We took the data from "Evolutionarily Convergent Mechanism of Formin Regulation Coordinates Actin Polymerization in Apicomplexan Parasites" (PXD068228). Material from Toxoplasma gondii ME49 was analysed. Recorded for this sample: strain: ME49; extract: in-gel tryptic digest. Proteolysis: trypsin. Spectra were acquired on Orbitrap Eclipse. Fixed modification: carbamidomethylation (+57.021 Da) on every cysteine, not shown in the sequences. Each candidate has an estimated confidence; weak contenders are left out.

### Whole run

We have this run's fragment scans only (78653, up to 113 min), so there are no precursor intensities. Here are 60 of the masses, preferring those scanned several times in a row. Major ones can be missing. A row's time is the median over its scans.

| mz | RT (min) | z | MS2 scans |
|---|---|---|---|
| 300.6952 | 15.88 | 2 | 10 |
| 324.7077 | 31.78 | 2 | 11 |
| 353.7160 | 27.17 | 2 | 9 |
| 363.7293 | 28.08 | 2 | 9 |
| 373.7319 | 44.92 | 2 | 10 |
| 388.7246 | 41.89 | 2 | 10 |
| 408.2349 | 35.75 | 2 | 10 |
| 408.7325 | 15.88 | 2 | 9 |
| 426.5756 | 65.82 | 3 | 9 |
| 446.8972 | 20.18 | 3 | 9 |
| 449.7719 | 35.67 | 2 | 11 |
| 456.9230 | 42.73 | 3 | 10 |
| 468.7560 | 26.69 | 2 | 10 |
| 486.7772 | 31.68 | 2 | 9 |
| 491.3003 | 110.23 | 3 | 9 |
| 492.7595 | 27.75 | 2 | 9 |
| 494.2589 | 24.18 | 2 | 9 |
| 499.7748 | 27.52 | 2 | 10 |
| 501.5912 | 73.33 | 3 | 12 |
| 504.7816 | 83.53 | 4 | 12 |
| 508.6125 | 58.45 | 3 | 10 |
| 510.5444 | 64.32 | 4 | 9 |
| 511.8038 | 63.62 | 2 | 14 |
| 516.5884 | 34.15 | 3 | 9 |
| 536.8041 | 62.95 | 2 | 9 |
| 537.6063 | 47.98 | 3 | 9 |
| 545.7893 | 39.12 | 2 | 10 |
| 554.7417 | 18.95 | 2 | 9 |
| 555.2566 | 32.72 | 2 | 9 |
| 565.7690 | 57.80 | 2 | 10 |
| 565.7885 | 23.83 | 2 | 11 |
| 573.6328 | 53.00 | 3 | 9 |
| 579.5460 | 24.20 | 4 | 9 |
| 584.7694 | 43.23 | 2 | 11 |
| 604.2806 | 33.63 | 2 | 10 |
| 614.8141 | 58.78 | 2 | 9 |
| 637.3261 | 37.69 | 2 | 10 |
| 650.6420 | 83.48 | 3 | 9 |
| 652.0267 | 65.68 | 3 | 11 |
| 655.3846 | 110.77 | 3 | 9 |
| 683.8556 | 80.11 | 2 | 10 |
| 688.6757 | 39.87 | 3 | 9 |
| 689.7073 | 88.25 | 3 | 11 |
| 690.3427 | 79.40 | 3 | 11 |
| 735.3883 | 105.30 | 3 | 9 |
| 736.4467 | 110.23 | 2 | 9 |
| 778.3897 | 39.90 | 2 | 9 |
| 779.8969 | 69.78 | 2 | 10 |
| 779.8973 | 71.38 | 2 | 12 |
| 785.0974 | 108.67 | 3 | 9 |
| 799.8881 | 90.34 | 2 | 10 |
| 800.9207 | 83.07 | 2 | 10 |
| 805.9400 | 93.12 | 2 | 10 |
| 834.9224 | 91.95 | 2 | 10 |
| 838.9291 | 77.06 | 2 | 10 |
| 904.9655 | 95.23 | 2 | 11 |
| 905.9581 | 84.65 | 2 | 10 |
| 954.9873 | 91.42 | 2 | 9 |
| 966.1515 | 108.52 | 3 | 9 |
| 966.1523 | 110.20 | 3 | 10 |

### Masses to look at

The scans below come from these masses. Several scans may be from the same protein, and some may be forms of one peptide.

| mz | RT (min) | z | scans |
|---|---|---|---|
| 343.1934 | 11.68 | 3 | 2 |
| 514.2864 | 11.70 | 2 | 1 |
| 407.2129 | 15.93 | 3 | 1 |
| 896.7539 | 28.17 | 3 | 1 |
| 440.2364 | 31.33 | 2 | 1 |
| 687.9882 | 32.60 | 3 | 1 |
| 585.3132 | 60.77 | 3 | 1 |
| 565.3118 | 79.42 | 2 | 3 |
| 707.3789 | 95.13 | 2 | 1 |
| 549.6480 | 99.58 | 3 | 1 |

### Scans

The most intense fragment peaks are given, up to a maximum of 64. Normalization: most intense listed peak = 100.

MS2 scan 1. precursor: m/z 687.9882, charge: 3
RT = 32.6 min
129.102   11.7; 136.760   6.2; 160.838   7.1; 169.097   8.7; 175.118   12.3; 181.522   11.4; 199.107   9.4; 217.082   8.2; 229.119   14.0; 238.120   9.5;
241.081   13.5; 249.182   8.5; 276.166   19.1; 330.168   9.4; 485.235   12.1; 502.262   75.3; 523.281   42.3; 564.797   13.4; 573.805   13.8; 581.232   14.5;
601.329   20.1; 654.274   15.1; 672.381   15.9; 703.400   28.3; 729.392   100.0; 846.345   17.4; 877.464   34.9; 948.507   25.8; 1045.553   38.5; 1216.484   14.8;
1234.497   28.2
Suggested sequence: EEQGHPEGPTGDVGAVPETR
Reliability: fairly high
Protein: C2H2-type domain-containing protein (TGME49_228070, S8G6G0)
Assigned peaks:
175.118 y1
276.166 y2
502.262 y4
601.329 y5
729.392 y7
581.232 b5
1234.497 b12
485.235 y4-NH3
241.081 b2-H2O
846.345 b8-H2O
1216.484 b12-H2O
199.107 int. PT

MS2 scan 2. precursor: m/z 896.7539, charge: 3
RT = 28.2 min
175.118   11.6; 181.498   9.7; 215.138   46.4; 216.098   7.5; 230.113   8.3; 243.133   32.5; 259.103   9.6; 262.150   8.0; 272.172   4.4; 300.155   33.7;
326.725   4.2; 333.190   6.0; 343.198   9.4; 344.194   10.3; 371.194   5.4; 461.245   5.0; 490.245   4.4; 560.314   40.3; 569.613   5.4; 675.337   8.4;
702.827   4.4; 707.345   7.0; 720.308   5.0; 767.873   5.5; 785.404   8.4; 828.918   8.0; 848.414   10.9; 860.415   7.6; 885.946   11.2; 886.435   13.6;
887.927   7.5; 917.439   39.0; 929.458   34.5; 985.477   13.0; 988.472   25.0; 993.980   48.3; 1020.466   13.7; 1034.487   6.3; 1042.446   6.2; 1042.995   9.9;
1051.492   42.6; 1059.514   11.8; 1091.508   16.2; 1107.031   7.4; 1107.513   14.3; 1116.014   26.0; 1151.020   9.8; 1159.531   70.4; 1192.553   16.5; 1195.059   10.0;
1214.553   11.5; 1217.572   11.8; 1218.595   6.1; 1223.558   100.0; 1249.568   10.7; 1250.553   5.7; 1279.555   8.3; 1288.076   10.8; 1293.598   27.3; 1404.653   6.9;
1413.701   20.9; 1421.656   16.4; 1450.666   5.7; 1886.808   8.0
Suggested sequence: LEGASEDESNSRPVGTAAGGQDVQASR
Reliability: high
Protein: C2H2-type domain-containing protein (TGME49_228070, S8G6G0)
Assigned peaks:
175.118 y1
262.150 y2
333.190 y3
461.245 y4
560.314 y5
675.337 y6
860.415 y8
917.439 y9
988.472 y10
1059.514 y11
1217.572 y13
1413.701 y15
707.345 y15²⁺
785.404 y16²⁺
828.918 y17²⁺
885.946 y18²⁺
929.458 y19²⁺
993.980 y20²⁺
1051.492 y21²⁺
1116.014 y22²⁺
1159.531 y23²⁺
1195.059 y24²⁺
1223.558 y25²⁺
1288.076 y26²⁺
243.133 b2
300.155 b3
371.194 b4
985.477 y20-NH3²⁺
1107.513 y22-NH3²⁺
1151.020 y23-NH3²⁺
1214.553 y25-H2O²⁺
1279.555 y26-NH3²⁺
215.138 a2
343.198 a4
216.098 int. GAS
230.113 int. GTA

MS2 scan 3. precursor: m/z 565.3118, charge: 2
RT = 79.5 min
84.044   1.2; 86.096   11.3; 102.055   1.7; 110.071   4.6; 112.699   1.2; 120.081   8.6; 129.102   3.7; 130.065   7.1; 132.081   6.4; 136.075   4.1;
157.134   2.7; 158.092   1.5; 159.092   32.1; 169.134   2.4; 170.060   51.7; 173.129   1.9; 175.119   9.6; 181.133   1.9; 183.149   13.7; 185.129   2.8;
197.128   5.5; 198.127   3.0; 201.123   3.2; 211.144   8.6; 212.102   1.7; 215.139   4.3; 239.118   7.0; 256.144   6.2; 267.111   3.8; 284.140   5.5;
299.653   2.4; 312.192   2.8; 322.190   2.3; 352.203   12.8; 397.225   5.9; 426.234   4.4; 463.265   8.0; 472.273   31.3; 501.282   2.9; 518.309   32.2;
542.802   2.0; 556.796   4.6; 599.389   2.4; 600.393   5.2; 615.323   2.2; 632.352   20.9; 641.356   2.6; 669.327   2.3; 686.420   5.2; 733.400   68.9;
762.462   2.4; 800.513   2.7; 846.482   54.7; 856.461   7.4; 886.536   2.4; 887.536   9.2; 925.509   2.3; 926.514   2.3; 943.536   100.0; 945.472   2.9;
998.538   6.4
Suggested sequence: WPLTNPVFR
Reliability: high
Protein: Uncharacterized protein (TGME49_212090, S8GEJ3)
Assigned peaks:
175.119 y1
322.190 y2
518.309 y4
632.352 y5
733.400 y6
846.482 y7
943.536 y8
472.273 y8²⁺
284.140 b2
397.225 b3
158.092 y1-NH3
501.282 y4-NH3
615.323 y5-NH3
926.514 y8-NH3
463.265 y8-H2O²⁺
256.144 a2
556.796 precursor-NH3²⁺
169.134 int. PV-CO
183.149 int. PL-CO
197.128 int. PV
211.144 int. PL
212.102 int. NP
215.139 int. LT
312.192 int. PLT
426.234 int. PLTN
86.096 immonium L/I
120.081 immonium F
159.092 immonium W

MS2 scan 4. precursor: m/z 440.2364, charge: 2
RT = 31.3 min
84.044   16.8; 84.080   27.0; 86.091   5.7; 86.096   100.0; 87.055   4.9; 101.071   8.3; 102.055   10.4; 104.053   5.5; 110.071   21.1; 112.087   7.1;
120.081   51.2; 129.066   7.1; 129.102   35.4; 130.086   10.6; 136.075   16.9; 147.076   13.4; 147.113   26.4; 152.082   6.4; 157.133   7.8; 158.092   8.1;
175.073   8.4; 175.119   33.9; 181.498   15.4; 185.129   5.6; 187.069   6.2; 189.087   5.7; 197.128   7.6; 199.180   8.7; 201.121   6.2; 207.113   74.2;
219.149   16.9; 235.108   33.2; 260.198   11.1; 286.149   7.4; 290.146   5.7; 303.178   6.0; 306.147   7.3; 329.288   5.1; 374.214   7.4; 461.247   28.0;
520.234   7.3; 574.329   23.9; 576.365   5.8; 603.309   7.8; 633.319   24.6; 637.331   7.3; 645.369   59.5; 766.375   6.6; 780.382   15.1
Suggested sequence: SFALSAGAR
Reliability: high
Protein: C2H2-type domain-containing protein (TGME49_228070, S8G6G0)
Assigned peaks:
175.119 y1
303.178 y3
374.214 y4
461.247 y5
574.329 y6
645.369 y7
235.108 b2
306.147 b3
158.092 y1-NH3
286.149 y3-NH3
207.113 a2
101.071 int. AG-CO
129.066 int. AG
157.133 int. AL-CO
185.129 int. AL
86.096 immonium L/I
112.087 immonium R-NH3
120.081 immonium F

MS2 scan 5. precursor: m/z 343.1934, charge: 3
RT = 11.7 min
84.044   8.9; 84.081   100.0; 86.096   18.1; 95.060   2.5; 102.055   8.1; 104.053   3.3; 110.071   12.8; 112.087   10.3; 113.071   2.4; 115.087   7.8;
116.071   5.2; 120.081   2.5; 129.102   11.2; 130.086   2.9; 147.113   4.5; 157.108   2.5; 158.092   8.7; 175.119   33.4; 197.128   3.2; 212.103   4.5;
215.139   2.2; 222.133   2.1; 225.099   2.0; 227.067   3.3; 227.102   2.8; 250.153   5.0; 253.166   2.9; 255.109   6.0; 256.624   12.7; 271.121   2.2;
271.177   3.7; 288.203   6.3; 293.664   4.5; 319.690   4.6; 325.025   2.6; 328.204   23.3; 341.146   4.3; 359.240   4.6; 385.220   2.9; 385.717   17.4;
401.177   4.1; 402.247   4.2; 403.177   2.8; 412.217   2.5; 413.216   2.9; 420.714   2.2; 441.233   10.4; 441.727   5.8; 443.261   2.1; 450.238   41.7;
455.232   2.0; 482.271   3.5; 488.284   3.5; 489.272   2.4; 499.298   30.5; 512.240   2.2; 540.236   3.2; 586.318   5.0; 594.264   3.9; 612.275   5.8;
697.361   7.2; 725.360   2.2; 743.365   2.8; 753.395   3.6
Suggested sequence: KEDRPNLR
Reliability: high
Protein: Uncharacterized protein (TGME49_212090, S8GEJ3)
Assigned peaks:
175.119 y1
288.203 y2
402.247 y3
499.298 y4
250.153 y4²⁺
328.204 y5²⁺
385.717 y6²⁺
450.238 y7²⁺
157.108 y1-H2O
158.092 y1-NH3
271.177 y2-NH3
385.220 y3-NH3
482.271 y4-NH3
319.690 y5-NH3²⁺
753.395 y6-NH3
441.233 y7-H2O²⁺
441.727 y7-NH3²⁺
256.624 b4-NH3²⁺
212.103 int. PN
401.177 int. EDR
84.044 immonium E-H2O
84.081 immonium K-NH3
86.096 immonium L/I
102.055 immonium E
112.087 immonium R-NH3

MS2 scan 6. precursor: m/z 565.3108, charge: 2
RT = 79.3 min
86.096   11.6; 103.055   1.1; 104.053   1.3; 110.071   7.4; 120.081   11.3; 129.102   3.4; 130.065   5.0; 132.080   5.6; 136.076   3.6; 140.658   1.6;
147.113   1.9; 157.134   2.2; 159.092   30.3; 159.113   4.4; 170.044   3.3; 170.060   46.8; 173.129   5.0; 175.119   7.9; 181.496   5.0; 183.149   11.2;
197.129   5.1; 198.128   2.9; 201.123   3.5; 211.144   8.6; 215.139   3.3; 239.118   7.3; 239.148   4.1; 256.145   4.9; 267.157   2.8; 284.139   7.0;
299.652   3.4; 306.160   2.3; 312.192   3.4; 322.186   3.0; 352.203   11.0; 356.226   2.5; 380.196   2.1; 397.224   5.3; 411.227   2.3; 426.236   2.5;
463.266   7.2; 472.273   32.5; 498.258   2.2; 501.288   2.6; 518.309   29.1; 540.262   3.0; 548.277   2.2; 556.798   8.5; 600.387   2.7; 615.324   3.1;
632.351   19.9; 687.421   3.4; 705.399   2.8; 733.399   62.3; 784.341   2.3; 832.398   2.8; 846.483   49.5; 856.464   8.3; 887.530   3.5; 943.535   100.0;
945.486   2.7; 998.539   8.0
Same precursor as scan 3 and at about the same time. Shared peaks include that scan's y1, y2, y4, y5, y6, y7, y8 and y8²⁺.
Suggested sequence: WPLTNPVFR
Reliability: high
Protein: Uncharacterized protein (TGME49_212090, S8GEJ3)
Assigned peaks:
175.119 y1
322.186 y2
518.309 y4
632.351 y5
733.399 y6
846.483 y7
943.535 y8
472.273 y8²⁺
284.139 b2
397.224 b3
615.324 y5-NH3
463.266 y8-H2O²⁺
256.145 a2
556.798 precursor-NH3²⁺
183.149 int. PL-CO
197.129 int. PV
211.144 int. PL
215.139 int. LT
312.192 int. PLT
426.236 int. PLTN
86.096 immonium L/I
120.081 immonium F
159.092 immonium W

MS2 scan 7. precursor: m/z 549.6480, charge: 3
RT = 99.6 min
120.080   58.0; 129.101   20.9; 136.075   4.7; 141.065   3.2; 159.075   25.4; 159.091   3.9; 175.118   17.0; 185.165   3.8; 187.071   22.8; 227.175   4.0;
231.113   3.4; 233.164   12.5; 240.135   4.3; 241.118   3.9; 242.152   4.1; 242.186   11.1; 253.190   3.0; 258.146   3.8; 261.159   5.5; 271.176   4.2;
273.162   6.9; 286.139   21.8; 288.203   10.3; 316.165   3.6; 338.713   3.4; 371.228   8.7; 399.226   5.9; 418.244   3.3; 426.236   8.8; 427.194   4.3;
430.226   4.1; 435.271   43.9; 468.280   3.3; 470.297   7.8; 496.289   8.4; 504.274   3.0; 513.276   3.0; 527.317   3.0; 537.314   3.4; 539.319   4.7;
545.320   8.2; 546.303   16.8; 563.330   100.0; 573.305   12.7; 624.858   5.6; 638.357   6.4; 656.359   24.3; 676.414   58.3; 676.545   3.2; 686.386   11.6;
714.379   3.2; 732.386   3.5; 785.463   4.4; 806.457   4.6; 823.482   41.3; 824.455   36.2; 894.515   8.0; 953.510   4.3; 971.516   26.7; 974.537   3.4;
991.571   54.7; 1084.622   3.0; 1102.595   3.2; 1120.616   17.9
Suggested sequence: DAVLKEPAFLQFLR
Reliability: high
Protein: C2H2-type domain-containing protein (TGME49_228070, S8G6G0)
Assigned peaks:
175.118 y1
288.203 y2
435.271 y3
563.330 y4
676.414 y5
338.713 y5²⁺
823.482 y6
894.515 y7
991.571 y8
496.289 y8²⁺
1120.616 y9
624.858 y10²⁺
187.071 b2
286.139 b3
399.226 b4
527.317 b5
656.359 b6
824.455 b8
971.516 b9
271.176 y2-NH3
418.244 y3-NH3
545.320 y4-H2O
546.303 y4-NH3
806.457 y6-NH3
974.537 y8-NH3
1102.595 y9-H2O
638.357 b6-H2O
953.510 b9-H2O
159.075 a2
258.146 a3
371.228 a4
233.164 int. FL-CO
242.152 int. LQ
242.186 int. LK
261.159 int. FL
316.165 int. PAF
426.236 int. KEPA
468.280 int. LKEP
470.297 int. VLKE
120.080 immonium F

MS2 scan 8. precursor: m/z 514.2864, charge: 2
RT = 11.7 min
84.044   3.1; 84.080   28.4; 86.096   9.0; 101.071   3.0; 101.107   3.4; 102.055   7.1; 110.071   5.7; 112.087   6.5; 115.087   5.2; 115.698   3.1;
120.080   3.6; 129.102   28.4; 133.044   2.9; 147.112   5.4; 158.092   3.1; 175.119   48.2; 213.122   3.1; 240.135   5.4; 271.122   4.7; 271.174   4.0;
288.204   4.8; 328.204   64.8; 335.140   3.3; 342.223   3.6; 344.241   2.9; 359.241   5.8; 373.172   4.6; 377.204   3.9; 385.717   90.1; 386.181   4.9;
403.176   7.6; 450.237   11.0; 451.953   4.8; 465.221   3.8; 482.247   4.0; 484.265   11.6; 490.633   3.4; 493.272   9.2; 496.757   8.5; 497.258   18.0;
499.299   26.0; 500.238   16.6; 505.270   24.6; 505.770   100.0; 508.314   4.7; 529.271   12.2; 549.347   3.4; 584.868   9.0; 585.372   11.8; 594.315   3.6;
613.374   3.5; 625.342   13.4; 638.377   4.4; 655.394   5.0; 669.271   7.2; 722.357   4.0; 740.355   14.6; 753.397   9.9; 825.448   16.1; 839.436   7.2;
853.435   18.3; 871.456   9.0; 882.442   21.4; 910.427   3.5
The same neutral mass as scan 5, at another charge and at about the same time. The peaks in common include scan 5's y1, y2, y4, y5²⁺, y6²⁺ and y7²⁺.
Suggested sequence: KEDRPNLR
Reliability: high
Protein: Uncharacterized protein (TGME49_212090, S8GEJ3)
Assigned peaks:
175.119 y1
288.204 y2
499.299 y4
655.394 y5
328.204 y5²⁺
385.717 y6²⁺
450.237 y7²⁺
373.172 b3
529.271 b4
158.092 y1-NH3
271.174 y2-NH3
638.377 y5-NH3
753.397 y6-NH3
377.204 y6-NH3²⁺
882.442 y7-NH3
240.135 b2-H2O
722.357 b6-H2O
101.107 a1
505.770 precursor-NH3²⁺
84.044 immonium E-H2O
84.080 immonium K-NH3
86.096 immonium L/I
102.055 immonium E
112.087 immonium R-NH3

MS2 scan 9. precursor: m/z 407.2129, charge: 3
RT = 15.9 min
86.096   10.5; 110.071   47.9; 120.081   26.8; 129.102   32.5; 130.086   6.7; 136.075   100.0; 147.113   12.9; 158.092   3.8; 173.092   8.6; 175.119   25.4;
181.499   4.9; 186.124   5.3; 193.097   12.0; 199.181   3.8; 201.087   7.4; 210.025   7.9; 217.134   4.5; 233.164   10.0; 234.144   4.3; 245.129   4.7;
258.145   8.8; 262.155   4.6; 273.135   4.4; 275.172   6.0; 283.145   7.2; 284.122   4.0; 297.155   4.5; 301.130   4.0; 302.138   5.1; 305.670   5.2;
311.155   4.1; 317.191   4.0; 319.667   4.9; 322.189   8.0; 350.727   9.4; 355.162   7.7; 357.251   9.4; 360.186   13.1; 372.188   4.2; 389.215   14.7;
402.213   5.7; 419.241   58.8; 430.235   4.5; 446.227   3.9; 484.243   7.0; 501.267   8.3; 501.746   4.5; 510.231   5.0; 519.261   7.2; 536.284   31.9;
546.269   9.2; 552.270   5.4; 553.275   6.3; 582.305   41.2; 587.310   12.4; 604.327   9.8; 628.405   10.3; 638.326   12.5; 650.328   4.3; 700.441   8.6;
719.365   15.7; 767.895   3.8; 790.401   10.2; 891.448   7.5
Suggested sequence: KAETAHYPFR
Reliability: high
Protein: Uncharacterized protein (TGME49_212090, S8GEJ3)
Assigned peaks:
175.119 y1
322.189 y2
419.241 y3
582.305 y4
719.365 y5
360.186 y5²⁺
790.401 y6
891.448 y7
446.227 y7²⁺
546.269 y9²⁺
430.235 b4
501.267 b5
638.326 b6
319.667 b6²⁺
158.092 y1-NH3
402.213 y3-NH3
283.145 y4-NH3²⁺
501.746 y8-H2O²⁺
484.243 b5-NH3
311.155 b6-NH3²⁺
173.092 int. TA
201.087 int. AE
217.134 int. PF-CO
245.129 int. PF
273.135 int. HY-CO
284.122 int. AET-H2O
301.130 int. HY
302.138 int. AET
110.071 immonium H
120.081 immonium F
136.075 immonium Y

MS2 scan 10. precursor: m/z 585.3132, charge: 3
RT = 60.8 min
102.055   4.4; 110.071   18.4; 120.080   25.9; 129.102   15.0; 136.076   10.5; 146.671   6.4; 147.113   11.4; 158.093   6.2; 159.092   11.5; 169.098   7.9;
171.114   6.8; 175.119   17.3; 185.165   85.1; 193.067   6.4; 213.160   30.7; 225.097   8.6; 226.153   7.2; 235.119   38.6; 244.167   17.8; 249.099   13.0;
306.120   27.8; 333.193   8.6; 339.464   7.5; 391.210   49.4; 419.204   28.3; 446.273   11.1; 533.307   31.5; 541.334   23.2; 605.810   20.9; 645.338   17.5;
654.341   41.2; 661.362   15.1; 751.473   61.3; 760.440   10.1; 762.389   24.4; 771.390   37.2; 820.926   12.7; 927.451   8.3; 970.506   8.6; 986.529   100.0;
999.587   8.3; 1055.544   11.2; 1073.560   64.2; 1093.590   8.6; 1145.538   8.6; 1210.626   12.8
Suggested sequence: LVFSPHSPEVQSLASR
Reliability: high
Protein: C2H2-type domain-containing protein (TGME49_228070, S8G6G0)
Assigned peaks:
175.119 y1
333.193 y3
446.273 y4
533.307 y5
661.362 y6
760.440 y7
986.529 y9
1073.560 y10
1210.626 y11
605.810 y11²⁺
654.341 y12²⁺
771.390 y14²⁺
820.926 y15²⁺
213.160 b2
158.093 y1-NH3
1055.544 y10-H2O
645.338 y12-H2O²⁺
762.389 y14-H2O²⁺
185.165 a2
225.097 int. HS
235.119 int. PH
419.204 int. PHSP
102.055 immonium E
110.071 immonium H
120.080 immonium F

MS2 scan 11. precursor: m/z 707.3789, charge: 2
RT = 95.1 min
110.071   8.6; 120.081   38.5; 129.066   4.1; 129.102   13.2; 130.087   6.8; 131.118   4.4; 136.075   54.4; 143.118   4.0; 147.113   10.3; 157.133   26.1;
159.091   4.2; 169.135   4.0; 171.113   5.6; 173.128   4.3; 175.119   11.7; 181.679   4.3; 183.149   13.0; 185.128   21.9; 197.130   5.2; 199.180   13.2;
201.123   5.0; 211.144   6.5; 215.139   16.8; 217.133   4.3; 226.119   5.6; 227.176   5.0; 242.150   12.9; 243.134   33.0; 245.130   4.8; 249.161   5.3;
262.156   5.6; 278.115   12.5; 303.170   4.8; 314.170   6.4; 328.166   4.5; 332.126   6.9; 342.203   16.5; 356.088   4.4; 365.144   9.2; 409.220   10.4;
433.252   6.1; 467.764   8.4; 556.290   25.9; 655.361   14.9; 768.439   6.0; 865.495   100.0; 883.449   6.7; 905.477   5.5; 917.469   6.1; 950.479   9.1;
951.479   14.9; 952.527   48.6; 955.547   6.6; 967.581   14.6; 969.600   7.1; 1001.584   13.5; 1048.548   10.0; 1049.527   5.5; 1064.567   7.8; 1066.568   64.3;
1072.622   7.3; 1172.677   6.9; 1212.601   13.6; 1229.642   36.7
Suggested sequence: ALYNSPLVFFSR
Reliability: high
Protein: C2H2-type domain-containing protein (TGME49_228070, S8G6G0)
Assigned peaks:
175.119 y1
262.156 y2
409.220 y3
556.290 y4
655.361 y5
768.439 y6
865.495 y7
433.252 y7²⁺
952.527 y8
1066.568 y9
1229.642 y10
185.128 b2
467.764 y8-H2O²⁺
1048.548 y9-H2O
1212.601 y10-NH3
157.133 a2
183.149 int. PL-CO
211.144 int. PL
278.115 int. YN
365.144 int. YNS
120.081 immonium F
136.075 immonium Y

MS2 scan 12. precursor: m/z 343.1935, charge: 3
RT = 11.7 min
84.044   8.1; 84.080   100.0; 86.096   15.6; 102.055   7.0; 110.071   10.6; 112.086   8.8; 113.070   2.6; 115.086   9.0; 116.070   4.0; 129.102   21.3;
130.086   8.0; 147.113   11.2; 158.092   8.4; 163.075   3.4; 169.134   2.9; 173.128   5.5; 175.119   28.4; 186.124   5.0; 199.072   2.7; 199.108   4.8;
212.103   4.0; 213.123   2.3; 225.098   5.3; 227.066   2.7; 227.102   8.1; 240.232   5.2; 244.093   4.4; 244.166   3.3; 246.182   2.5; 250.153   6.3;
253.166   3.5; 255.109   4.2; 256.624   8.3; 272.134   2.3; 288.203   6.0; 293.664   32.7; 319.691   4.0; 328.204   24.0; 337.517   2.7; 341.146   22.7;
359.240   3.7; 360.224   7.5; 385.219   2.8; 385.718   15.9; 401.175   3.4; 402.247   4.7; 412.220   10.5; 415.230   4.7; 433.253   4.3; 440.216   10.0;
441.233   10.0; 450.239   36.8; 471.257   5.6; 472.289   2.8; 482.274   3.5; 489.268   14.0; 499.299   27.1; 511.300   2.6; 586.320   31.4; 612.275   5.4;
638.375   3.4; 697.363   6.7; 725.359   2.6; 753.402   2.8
Same precursor as scan 5 and at about the same time. Shared peaks include scan 5's y1, y2, y3, y4, y4²⁺, y5²⁺, y6²⁺ and y7²⁺.
Suggested sequence: KEDRPNLR
Reliability: high
Protein: Uncharacterized protein (TGME49_212090, S8GEJ3)
Assigned peaks:
175.119 y1
288.203 y2
402.247 y3
499.299 y4
250.153 y4²⁺
328.204 y5²⁺
385.718 y6²⁺
450.239 y7²⁺
158.092 y1-NH3
385.219 y3-NH3
482.274 y4-NH3
638.375 y5-NH3
319.691 y5-NH3²⁺
753.402 y6-NH3
441.233 y7-H2O²⁺
256.624 b4-NH3²⁺
337.517 precursor-NH3³⁺
401.175 int. EDR
84.044 immonium E-H2O
84.080 immonium K-NH3
86.096 immonium L/I
102.055 immonium E
112.086 immonium R-NH3

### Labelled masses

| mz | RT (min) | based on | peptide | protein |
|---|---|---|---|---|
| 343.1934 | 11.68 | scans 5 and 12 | KEDRPNLR | Uncharacterized protein (S8GEJ3) |
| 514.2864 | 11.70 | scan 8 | KEDRPNLR | Uncharacterized protein (S8GEJ3) |
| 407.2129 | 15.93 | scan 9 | KAETAHYPFR | Uncharacterized protein (S8GEJ3) |
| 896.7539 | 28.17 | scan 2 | LEGASEDESNSRPVGTAAGGQDVQASR | C2H2-type domain-containing protein (S8G6G0) |
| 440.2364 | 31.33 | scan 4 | SFALSAGAR | C2H2-type domain-containing protein (S8G6G0) |
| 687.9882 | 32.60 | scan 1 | EEQGHPEGPTGDVGAVPETR | C2H2-type domain-containing protein (S8G6G0) |
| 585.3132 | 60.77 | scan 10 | LVFSPHSPEVQSLASR | C2H2-type domain-containing protein (S8G6G0) |
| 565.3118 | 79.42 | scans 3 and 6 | WPLTNPVFR | Uncharacterized protein (S8GEJ3) |
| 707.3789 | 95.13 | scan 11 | ALYNSPLVFFSR | C2H2-type domain-containing protein (S8G6G0) |
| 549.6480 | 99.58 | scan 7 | DAVLKEPAFLQFLR | C2H2-type domain-containing protein (S8G6G0) |

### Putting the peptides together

- Scans 1, 2, 4, 7, 10 and 11: 6 peptides of C2H2-type domain-containing protein (TGME49_228070, S8G6G0). These scans cover residues 52-90, 1623-1638, 2276-2284, 2992-3011 and 3339-3352 of its 4084 residues.
- Scans 3, 5, 6, 8, 9 and 12: 3 peptides of Uncharacterized protein (TGME49_212090, S8GEJ3). These scans cover residues 261-269, 298-307 and 442-449 of its 632 residues.